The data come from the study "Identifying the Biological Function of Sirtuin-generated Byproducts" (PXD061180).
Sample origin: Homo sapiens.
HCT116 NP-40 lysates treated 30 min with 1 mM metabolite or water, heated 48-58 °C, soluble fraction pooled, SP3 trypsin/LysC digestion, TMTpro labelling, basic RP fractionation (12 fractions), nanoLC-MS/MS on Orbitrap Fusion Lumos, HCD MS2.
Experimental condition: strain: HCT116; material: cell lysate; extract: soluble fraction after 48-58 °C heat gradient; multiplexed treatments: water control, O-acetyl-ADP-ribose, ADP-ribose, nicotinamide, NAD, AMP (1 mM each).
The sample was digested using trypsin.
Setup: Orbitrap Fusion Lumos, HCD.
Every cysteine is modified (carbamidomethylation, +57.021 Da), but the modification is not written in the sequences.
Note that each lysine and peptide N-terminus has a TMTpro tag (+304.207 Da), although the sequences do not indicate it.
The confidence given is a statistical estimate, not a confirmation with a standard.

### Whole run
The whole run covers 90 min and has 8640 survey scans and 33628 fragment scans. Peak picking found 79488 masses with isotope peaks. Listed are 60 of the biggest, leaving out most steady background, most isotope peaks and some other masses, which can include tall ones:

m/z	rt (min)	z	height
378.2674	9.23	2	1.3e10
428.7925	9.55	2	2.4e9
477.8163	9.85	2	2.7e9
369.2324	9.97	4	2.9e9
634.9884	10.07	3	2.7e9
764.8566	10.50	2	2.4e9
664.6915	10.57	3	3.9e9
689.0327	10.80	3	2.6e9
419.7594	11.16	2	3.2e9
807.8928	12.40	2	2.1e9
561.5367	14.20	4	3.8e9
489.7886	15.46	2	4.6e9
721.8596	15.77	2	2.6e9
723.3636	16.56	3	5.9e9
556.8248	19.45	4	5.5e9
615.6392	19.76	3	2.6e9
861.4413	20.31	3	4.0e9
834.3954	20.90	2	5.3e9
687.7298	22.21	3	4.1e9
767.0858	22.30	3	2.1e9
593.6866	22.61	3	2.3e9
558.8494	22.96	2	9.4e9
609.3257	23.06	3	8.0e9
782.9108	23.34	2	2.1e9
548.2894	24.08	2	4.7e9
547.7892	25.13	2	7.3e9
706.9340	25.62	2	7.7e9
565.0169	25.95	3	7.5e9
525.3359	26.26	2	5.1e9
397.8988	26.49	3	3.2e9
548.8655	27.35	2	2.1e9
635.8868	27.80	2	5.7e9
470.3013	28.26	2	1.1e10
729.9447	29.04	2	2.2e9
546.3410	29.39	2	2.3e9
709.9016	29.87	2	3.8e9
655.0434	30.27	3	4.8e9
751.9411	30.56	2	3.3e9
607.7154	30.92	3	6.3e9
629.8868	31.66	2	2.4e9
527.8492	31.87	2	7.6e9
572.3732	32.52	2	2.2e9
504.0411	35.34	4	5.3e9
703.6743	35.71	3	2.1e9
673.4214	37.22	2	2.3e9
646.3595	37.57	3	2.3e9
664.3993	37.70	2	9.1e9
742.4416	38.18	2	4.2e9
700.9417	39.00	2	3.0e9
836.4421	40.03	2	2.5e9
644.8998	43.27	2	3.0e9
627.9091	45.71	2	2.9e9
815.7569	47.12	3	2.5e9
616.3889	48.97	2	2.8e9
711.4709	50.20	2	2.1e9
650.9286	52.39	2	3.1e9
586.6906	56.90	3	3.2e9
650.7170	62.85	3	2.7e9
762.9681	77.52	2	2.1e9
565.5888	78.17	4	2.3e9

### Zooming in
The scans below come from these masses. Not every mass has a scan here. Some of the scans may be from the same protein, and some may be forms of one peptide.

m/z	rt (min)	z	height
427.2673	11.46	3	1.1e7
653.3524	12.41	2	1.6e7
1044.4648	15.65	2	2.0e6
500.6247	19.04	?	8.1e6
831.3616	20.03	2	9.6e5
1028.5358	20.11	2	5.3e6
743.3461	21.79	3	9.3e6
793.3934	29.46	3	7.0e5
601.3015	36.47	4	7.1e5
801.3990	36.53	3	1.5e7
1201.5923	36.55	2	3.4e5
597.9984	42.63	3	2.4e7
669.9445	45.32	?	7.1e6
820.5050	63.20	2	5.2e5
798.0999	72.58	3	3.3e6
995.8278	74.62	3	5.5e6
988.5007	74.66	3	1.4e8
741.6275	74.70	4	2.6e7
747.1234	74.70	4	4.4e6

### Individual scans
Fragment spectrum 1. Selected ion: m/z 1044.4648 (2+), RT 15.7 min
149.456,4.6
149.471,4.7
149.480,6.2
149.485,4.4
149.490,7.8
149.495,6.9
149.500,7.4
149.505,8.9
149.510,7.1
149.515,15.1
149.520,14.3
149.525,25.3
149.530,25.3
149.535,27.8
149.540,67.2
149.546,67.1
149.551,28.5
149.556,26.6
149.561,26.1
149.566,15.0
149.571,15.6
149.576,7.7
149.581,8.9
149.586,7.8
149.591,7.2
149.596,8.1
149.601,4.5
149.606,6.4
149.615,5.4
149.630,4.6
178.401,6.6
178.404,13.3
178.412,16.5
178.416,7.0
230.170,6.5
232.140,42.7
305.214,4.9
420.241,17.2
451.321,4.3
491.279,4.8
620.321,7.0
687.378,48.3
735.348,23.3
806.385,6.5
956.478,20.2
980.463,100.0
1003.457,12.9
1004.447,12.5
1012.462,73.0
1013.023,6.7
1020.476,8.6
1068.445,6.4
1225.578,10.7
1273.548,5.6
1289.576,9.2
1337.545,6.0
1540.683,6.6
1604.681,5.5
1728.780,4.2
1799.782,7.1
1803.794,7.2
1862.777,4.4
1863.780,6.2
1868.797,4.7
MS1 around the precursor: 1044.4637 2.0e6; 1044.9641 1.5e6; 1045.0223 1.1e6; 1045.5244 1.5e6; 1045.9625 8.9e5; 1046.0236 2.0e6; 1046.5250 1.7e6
Plausible peptides:
#1 DAEDAM[+15.9949]DAM[+15.9949]DGAVLDGR | secure, 99%
Protein: Serine/arginine-rich splicing factor 2 (SRSF2, Q01130)
Annotated peaks: 232.140 [y2], 305.214 [tag ion], 420.241 [b1], 491.279 [b2], 620.321 [b3], 687.378 [y7], 735.348 [b4], 806.385 [b5], 956.478 [y10-CH4SO], 1003.457 [y10-NH3], 1004.447 [b7-CH4SO], 1012.462 [p-CH4SO++], 1020.476 [y10], 1068.445 [b7], 1289.576 [y13-CH4SO], 1337.545 [b10-CH4SO], 1604.681 [y16-CH4SO]

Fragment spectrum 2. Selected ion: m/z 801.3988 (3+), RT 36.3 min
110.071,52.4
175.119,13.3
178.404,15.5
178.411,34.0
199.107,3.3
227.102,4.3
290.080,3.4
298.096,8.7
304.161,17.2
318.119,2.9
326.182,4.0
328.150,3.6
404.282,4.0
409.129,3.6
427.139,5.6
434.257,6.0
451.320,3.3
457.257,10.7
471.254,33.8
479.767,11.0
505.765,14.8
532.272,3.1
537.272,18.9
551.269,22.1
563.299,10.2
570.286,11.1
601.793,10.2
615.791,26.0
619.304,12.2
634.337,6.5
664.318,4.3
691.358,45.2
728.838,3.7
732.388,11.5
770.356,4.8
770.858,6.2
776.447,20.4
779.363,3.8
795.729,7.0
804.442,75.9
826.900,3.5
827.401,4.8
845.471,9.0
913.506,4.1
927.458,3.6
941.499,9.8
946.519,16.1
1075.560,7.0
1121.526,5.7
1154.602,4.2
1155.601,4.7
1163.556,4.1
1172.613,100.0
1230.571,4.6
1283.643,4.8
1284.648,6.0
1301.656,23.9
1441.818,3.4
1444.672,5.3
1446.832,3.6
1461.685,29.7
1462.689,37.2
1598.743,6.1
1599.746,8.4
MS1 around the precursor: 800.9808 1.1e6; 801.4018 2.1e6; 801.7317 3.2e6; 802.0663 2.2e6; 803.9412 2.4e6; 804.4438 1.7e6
Plausible peptides:
#1 EEAGLHCEPETLLSVEER | secure, 99%
Protein: 8-oxo-dGDP phosphatase NUDT18 (NUDT18, Q6ZVK8)
Annotated peaks: 110.071 [Imm-H], 175.119 [y1], 199.107 [int(EP-CO)], 227.102 [int(EP)], 290.080 [int(CE)], 298.096 [int(HC)], 304.161 [y2], 328.150 [int(PET)], 409.129 [int(HCE-H2O)], 427.139 [int(HCE)], 434.257 [b1], 471.254 [b6++], 532.272 [y4], 551.269 [b7++], 563.299 [b2], 615.791 [b8++], 619.304 [y5], 634.337 [b3], 664.318 [b9++], 691.358 [b4], 728.838 [b10++], 732.388 [y6], 770.356 [b11-H2O++], 770.858 [b11-H2O++ M+1], 776.447 [a5], 779.363 [b11++], 795.729 [p-NH3+++], 804.442 [b5], 826.900 [b12-H2O++], 827.401 [b12-H2O++ M+1], 845.471 [y7], 913.506 [a6], 941.499 [b6], 946.519 [y8], 1075.560 [y9], 1154.602 [y10-H2O], 1155.601 [y10-H2O M+1], 1172.613 [y10], 1230.571 [b8], 1283.643 [y11-H2O], 1284.648 [y11-H2O M+1], 1301.656 [y11], 1444.672 [y12-NH3], 1461.685 [y12], 1462.689 [y12 M+1], 1598.743 [y13], 1599.746 [y13 M+1]

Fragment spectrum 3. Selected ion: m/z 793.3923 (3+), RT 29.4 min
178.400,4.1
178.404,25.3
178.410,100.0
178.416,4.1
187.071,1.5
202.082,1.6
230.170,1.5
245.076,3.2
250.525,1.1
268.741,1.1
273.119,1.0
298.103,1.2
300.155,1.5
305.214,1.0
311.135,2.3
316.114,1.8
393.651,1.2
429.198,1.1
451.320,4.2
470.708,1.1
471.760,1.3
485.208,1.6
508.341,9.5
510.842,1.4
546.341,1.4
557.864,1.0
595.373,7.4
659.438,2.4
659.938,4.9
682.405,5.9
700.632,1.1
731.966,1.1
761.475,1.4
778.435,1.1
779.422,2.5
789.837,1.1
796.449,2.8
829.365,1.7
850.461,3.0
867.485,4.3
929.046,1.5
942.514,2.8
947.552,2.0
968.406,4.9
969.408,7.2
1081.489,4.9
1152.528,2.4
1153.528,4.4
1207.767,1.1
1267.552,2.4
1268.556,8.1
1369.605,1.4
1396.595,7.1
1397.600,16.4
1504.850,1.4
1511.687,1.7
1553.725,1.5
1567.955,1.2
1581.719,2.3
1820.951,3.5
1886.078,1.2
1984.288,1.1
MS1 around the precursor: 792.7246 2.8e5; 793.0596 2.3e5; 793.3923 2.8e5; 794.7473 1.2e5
Plausible peptides: unknown

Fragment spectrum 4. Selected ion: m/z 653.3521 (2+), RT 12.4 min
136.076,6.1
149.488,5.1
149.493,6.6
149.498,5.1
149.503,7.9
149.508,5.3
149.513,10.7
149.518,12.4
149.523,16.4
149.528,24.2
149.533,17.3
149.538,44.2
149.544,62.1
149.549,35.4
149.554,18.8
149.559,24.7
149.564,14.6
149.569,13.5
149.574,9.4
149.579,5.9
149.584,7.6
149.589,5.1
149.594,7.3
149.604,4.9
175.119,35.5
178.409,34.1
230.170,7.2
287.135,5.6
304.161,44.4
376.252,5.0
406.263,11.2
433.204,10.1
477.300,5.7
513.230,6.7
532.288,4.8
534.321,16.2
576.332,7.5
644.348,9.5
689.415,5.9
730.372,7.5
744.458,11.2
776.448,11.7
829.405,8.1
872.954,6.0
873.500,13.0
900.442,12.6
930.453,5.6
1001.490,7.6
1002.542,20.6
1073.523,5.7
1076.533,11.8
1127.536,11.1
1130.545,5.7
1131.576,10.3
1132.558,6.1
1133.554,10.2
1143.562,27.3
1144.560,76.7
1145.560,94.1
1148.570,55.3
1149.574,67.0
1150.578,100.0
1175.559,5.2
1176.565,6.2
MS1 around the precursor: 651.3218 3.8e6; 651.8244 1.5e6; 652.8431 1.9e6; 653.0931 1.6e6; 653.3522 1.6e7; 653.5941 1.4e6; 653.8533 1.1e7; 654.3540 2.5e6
Plausible peptides:
#1 AAELSPEER | secure, 99%
Protein: RNA-binding E3 ubiquitin-protein ligase MEX3C (MEX3C, Q5U5Q3)
Annotated peaks: 175.119 [y1], 287.135 [y2-NH3], 304.161 [y2], 376.252 [b1], 433.204 [y3], 513.230 [y4-NH3], 576.332 [b3], 644.348 [p-H2O++], 689.415 [b4], 730.372 [y6], 776.448 [b5], 873.500 [b6], 930.453 [y8], 1002.542 [b7], 1131.576 [b8]

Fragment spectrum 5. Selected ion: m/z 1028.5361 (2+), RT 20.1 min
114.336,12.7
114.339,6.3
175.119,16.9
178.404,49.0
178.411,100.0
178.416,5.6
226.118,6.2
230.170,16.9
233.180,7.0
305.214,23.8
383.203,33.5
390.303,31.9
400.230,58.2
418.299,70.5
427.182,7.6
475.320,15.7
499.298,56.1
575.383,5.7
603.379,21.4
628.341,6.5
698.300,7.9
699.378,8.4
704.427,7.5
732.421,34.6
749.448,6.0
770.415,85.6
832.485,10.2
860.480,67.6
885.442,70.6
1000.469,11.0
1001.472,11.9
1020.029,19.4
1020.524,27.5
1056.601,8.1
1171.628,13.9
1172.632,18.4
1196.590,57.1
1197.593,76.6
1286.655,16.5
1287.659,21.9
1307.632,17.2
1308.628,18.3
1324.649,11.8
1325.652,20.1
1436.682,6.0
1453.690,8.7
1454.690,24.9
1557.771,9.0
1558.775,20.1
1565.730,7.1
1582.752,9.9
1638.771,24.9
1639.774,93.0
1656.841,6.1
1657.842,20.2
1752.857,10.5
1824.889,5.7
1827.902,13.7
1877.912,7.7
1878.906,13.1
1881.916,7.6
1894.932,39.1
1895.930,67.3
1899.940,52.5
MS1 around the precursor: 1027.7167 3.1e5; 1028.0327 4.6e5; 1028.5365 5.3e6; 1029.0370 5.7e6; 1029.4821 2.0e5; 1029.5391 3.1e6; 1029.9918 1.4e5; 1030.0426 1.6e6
Plausible peptides:
#1 IGQEQPVDDAAEVPQR | secure, 99%
Protein: Protein OS-9 (OS9, Q13438)
Annotated peaks: 175.119 [y1], 226.118 [int(QP)], 305.214 [tag ion], 383.203 [y3-NH3], 390.303 [a1], 400.230 [y3], 418.299 [b1], 427.182 [int(PVDD)], 475.320 [b2], 499.298 [y4], 575.383 [a3], 603.379 [b3], 628.341 [y5], 699.378 [y6], 704.427 [a4], 732.421 [b4], 770.415 [y7], 832.485 [a5], 860.480 [b5], 885.442 [y8], 1000.469 [y9], 1001.472 [y9 M+1], 1020.029 [p-NH3++], 1020.524 [p-NH3++ M+1], 1056.601 [b7], 1171.628 [b8], 1172.632 [b8 M+1], 1196.590 [y11], 1197.593 [y11 M+1], 1286.655 [b9], 1287.659 [b9 M+1], 1307.632 [y12-NH3], 1308.628 [y12-NH3 M+1], 1324.649 [y12], 1453.690 [y13], 1557.771 [b12], 1638.771 [y15], 1656.841 [b13]

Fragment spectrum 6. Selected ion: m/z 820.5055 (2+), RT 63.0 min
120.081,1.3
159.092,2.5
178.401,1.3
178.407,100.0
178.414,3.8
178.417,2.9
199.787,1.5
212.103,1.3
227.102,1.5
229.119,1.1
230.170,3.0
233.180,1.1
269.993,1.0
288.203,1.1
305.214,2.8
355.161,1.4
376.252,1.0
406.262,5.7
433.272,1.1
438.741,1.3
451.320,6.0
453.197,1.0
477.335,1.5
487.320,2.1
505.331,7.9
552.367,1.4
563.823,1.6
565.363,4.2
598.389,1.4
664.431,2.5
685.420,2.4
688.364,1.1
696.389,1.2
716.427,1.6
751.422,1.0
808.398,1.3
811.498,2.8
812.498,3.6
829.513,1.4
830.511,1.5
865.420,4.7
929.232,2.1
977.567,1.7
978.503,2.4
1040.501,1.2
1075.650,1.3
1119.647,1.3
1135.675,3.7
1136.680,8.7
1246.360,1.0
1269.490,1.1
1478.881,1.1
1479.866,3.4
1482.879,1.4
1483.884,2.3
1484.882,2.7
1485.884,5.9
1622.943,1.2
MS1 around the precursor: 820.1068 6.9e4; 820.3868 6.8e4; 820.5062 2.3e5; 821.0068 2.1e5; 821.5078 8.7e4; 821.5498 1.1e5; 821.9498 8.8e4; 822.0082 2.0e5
Plausible peptides:
#1 TVPNIFVNK | secure, 99%
Protein: Thioredoxin reductase 3 (TXNRD3, Q86VQ6)
Annotated peaks: 120.081 [Imm-F], 305.214 [tag ion], 406.262 [b1], 451.320 [y1], 477.335 [a2], 487.320 [b2-H2O], 505.331 [b2], 565.363 [y2], 664.431 [y3], 716.427 [b4], 811.498 [y4], 829.513 [b5], 830.511 [b5 M+1], 1075.650 [b7], 1135.675 [y7]

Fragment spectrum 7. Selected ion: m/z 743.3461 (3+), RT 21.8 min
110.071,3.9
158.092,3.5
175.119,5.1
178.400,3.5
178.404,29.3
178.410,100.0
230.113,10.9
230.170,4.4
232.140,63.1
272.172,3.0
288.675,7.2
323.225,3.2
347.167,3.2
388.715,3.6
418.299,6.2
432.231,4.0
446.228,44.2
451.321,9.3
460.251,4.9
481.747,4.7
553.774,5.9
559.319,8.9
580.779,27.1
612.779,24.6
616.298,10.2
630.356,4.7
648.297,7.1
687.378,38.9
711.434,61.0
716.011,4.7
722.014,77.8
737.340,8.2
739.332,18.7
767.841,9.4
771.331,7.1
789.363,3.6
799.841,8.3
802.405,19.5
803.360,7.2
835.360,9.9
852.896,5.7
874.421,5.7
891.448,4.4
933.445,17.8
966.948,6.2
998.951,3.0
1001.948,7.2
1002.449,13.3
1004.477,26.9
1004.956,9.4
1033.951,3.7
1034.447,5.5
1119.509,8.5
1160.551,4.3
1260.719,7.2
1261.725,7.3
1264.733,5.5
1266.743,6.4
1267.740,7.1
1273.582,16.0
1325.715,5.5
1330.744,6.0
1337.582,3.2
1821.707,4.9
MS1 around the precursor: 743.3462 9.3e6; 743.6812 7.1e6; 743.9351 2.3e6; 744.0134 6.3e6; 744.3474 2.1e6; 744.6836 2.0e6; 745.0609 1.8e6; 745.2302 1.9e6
Plausible peptides:
#1 RDAEDAM[+15.9949]DAMDGAVLDGR | secure, 99%
Protein: Serine/arginine-rich splicing factor 2 (SRSF2, Q01130)
Annotated peaks: 158.092 [y1-NH3], 175.119 [y1], 232.140 [y2], 288.675 [b2++], 347.167 [y3], 388.715 [b4++], 446.228 [b5++], 460.251 [y4], 481.747 [b6++], 559.319 [y5], 612.779 [b8++], 630.356 [y6], 648.297 [b9++], 687.378 [y7], 722.014 [p-CH4SO+++], 737.340 [p-H2O+++], 771.331 [b11++], 799.841 [b12++], 802.405 [y8], 835.360 [b13++], 874.421 [b5-NH3], 891.448 [b5], 933.445 [y9], 998.951 [b16++], 1004.477 [y10], 1119.509 [y11], 1160.551 [b8-CH4SO], 1273.582 [y13-CH4SO], 1337.582 [y13]

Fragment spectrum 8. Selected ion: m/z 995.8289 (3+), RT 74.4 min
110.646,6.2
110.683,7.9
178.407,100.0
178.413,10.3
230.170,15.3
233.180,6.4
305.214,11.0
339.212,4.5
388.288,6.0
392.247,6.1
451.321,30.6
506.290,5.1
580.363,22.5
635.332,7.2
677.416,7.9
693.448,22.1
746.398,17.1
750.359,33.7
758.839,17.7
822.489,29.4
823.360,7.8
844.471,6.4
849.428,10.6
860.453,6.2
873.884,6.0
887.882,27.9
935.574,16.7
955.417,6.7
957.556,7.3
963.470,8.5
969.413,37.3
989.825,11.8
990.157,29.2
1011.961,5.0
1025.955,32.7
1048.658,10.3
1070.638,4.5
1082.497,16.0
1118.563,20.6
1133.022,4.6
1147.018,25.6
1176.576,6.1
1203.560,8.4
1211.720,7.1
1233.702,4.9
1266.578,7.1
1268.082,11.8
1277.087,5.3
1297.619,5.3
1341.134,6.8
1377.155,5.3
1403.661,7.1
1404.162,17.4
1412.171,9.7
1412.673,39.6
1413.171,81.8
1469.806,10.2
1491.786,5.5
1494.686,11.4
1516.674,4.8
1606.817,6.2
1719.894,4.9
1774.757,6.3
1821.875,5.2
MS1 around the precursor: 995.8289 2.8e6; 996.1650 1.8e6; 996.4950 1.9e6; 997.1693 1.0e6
Plausible peptides:
#1 SNEDVNSSELDEEYLIELEK plus a sodium ion in place of a proton (+21.982 Da), site not determined | probable, 90%
Protein: Tetratricopeptide repeat protein 1 (TTC1, Q99614)
Annotated peaks: 305.214 [tag ion], 392.247 [b1], 451.321 [y1], 506.290 [b2], 580.363 [y2], 635.332 [b3], 693.448 [y3], 746.398 [y9++], 750.359 [b4], 822.489 [y4], 849.428 [b5], 860.453 [y11++], 935.574 [y5], 963.470 [b6], 989.825 [p-H2O+++], 990.157 [p-NH3+++], 1048.658 [y6], 1118.563 [y16++], 1211.720 [y7], 1266.578 [b9], 1297.619 [y19++], 1491.786 [y9], 1494.686 [b11], 1606.817 [y10], 1719.894 [y11], 1774.757 [b13]

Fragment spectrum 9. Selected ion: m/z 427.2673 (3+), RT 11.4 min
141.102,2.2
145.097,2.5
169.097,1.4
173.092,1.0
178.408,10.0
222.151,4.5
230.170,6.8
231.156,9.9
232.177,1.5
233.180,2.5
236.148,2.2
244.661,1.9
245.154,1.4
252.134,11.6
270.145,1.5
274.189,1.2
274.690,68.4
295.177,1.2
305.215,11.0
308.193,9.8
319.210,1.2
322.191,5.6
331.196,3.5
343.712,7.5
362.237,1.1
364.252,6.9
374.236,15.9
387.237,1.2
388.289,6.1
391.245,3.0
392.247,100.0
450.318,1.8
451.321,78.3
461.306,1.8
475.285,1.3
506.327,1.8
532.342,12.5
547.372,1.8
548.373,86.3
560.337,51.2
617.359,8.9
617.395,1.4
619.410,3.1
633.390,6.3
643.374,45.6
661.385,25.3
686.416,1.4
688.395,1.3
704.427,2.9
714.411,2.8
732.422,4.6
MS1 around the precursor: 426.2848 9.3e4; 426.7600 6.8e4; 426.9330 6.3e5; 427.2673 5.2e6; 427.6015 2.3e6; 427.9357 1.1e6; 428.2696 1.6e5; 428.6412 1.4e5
Plausible peptides:
#1 SPATAPK | favoured, 70%
Annotated peaks: 141.102 [int(PA-CO)], 145.097 [int(AT-CO)], 169.097 [int(PA)], 173.092 [int(AT)], 252.134 [int(PAT-H2O)], 270.145 [int(PAT)], 274.690 [y2++], 305.215 [tag ion], 364.252 [a1], 392.247 [b1], 451.321 [y1], 461.306 [a2], 532.342 [a3], 548.373 [y2], 560.337 [b3], 619.410 [y3], 633.390 [a4], 643.374 [b4-H2O], 661.385 [b4], 704.427 [a5], 714.411 [b5-H2O], 732.422 [b5]

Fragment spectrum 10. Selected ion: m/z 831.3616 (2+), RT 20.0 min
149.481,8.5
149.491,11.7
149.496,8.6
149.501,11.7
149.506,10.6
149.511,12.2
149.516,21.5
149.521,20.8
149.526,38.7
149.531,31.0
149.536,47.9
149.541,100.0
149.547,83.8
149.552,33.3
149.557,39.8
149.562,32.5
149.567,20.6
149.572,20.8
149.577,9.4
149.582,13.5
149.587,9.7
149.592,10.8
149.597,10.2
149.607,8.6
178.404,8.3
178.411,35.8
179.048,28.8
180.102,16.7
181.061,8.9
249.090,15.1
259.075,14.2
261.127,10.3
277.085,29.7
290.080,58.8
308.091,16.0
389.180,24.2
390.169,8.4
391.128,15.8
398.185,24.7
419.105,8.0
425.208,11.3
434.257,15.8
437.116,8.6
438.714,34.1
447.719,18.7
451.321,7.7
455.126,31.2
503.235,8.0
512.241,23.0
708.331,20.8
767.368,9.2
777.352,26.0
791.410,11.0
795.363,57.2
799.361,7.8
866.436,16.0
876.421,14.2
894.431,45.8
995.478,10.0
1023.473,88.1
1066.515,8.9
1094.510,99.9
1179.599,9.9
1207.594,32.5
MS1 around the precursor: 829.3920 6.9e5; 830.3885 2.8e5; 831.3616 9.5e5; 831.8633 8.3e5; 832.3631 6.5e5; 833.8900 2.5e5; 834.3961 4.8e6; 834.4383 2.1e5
Plausible peptides:
#1 ECNSVEALM[+15.9949]EC | secure, 99%
Protein: Cullin-5 (CUL5, Q93034)
Annotated peaks: 179.048 [y1], 290.080 [y2-H2O], 308.091 [y2], 390.169 [int(LM[+15.9949]E)], 391.128 [y3-CH4SO], 434.257 [b1], 437.116 [y3-H2O], 455.126 [y3], 708.331 [b3], 767.368 [a4], 777.352 [b4-H2O], 795.363 [b4], 799.361 [p-CH4SO++], 866.436 [a5], 876.421 [b5-H2O], 894.431 [b5], 995.478 [a6], 1023.473 [b6], 1066.515 [a7], 1094.510 [b7], 1179.599 [a8], 1207.594 [b8]

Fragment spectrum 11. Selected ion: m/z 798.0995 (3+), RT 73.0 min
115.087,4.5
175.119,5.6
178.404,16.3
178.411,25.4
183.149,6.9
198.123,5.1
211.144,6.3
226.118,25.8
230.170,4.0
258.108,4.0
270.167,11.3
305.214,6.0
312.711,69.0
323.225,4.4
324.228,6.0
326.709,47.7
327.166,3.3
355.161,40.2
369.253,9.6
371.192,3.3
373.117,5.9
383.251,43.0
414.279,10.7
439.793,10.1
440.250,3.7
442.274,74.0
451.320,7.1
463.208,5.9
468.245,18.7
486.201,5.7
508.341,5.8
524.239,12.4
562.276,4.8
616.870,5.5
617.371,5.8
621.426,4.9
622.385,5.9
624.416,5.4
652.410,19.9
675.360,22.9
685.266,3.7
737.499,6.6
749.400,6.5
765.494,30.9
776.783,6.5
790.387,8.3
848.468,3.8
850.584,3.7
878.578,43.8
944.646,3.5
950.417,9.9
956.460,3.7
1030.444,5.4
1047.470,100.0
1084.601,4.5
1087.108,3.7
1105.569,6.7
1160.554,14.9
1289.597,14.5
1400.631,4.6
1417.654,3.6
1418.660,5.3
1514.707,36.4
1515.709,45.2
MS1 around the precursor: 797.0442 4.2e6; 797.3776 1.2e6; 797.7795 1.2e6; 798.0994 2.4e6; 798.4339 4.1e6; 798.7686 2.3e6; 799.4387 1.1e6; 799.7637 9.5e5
Plausible peptides:
#1 HPLILPQELPCDLVCQR | secure, 99%
Protein: 8-oxo-dGDP phosphatase NUDT18 (NUDT18, Q6ZVK8)
Annotated peaks: 175.119 [y1], 183.149 [int(PL-CO)], 198.123 [int(PQ-CO)], 211.144 [int(PL)], 226.118 [int(PQ)], 258.108 [int(QE)], 270.167 [b2++], 305.214 [tag ion], 324.228 [int(PLI)], 326.709 [b3++], 355.161 [int(PQE)], 371.192 [int(QEL)], 373.117 [int(PCD)], 383.251 [b4++], 414.279 [a1], 439.793 [b5++], 442.274 [b1], 463.208 [y3], 468.245 [int(LPQE)], 486.201 [int(LPCD)], 524.239 [y8++], 562.276 [y4], 616.870 [b8++], 617.371 [b8++ M+1], 624.416 [a3], 652.410 [b3], 675.360 [y5], 737.499 [a4], 765.494 [b4], 790.387 [y6], 850.584 [a5], 878.578 [b5], 950.417 [y7], 1030.444 [y8-NH3], 1047.470 [y8], 1160.554 [y9], 1289.597 [y10], 1400.631 [y11-NH3], 1417.654 [y11], 1418.660 [y11 M+1], 1514.707 [y12], 1515.709 [y12 M+1]

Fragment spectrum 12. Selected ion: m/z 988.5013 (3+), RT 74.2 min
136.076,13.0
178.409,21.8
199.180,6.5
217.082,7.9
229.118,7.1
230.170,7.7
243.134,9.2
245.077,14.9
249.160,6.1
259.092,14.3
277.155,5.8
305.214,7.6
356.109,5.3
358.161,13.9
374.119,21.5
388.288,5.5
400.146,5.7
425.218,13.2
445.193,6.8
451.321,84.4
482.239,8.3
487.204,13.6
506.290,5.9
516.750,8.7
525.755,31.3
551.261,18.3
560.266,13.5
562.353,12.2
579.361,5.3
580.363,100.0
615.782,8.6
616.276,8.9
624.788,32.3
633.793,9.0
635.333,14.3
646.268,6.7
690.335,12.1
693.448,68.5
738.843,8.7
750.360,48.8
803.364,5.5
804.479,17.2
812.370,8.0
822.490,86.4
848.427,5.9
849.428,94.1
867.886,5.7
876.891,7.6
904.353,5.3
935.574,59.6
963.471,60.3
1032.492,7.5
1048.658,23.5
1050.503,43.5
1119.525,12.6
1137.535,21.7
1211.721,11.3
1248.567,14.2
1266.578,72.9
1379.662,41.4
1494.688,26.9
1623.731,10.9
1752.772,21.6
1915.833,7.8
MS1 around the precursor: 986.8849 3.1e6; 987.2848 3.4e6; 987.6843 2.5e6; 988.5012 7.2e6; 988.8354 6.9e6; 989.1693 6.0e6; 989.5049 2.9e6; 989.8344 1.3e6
Compared with scan 8, this peptide measures about 21.98 Da lighter. The peaks in common include that scan's b11, y1, y2, y3, y4, y5, y6 and y7. Shifted by that mass: scan 8's b13 to 1752.772.
Plausible peptides:
#1 SNEDVNSSELDEEYLIELEK | secure, 99%
Protein: Tetratricopeptide repeat protein 1 (TTC1, Q99614)
Annotated peaks: 136.076 [Imm-Y], 217.082 [int(SE)], 229.118 [int(LD)], 243.134 [int(EL)], 245.077 [int(ED)], 249.160 [int(YL-CO)], 259.092 [int(EE)], 277.155 [int(YL)], 305.214 [tag ion], 356.109 [int(DEE-H2O)], 358.161 [int(ELD)], 374.119 [int(DEE)], 445.193 [int(SELD)], 451.321 [y1], 487.204 [int(ELDE)], 506.290 [b2], 562.353 [y2-H2O], 580.363 [y2], 635.333 [b3], 693.448 [y3], 750.360 [b4], 804.479 [y4-H2O], 822.490 [y4], 849.428 [b5], 935.574 [y5], 963.471 [b6], 1032.492 [b7-H2O], 1048.658 [y6], 1050.503 [b7], 1119.525 [b8-H2O], 1137.535 [b8], 1211.721 [y7], 1248.567 [b9-H2O], 1266.578 [b9], 1379.662 [b10], 1494.688 [b11], 1623.731 [b12], 1752.772 [b13], 1915.833 [b14]

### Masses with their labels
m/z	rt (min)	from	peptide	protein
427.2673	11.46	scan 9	SPATAPK (uncertain)	-
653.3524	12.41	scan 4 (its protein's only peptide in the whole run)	AAELSPEER	MEX3C (rests on one peptide)
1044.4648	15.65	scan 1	DAEDAM[+15.9949]DAM[+15.9949]DGAVLDGR	SRSF2
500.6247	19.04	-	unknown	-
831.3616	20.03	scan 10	ECNSVEALM[+15.9949]EC	CUL5
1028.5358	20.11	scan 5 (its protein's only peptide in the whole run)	IGQEQPVDDAAEVPQR	OS9 (rests on one peptide)
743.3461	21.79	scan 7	RDAEDAM[+15.9949]DAMDGAVLDGR	SRSF2
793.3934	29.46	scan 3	unknown	-
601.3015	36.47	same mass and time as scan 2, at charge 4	EEAGLHCEPETLLSVEER	NUDT18
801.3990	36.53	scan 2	EEAGLHCEPETLLSVEER	NUDT18
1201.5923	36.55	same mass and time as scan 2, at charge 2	EEAGLHCEPETLLSVEER	NUDT18
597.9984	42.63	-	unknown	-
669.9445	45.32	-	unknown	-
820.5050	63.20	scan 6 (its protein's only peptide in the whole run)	TVPNIFVNK	TXNRD3 (rests on one peptide)
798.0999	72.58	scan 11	HPLILPQELPCDLVCQR	NUDT18
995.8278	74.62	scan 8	SNEDVNSSELDEEYLIELEK with a sodium ion in place of a proton (+21.982 Da) (unlocalised)	TTC1
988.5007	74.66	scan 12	SNEDVNSSELDEEYLIELEK	TTC1
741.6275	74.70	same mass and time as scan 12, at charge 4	SNEDVNSSELDEEYLIELEK	TTC1
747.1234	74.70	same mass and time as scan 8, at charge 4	SNEDVNSSELDEEYLIELEK plus a sodium ion in place of a proton (+21.982 Da), site not determined	TTC1

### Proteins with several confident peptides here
- Scans 1 and 7: 2 peptides of Serine/arginine-rich splicing factor 2 (SRSF2, Q01130). These scans cover residues 66-83 of its 221 residues.
- Scans 2 and 11: 2 peptides of 8-oxo-dGDP phosphatase NUDT18 (NUDT18, Q6ZVK8). These scans cover residues 94-111 and 175-191 of its 323 residues.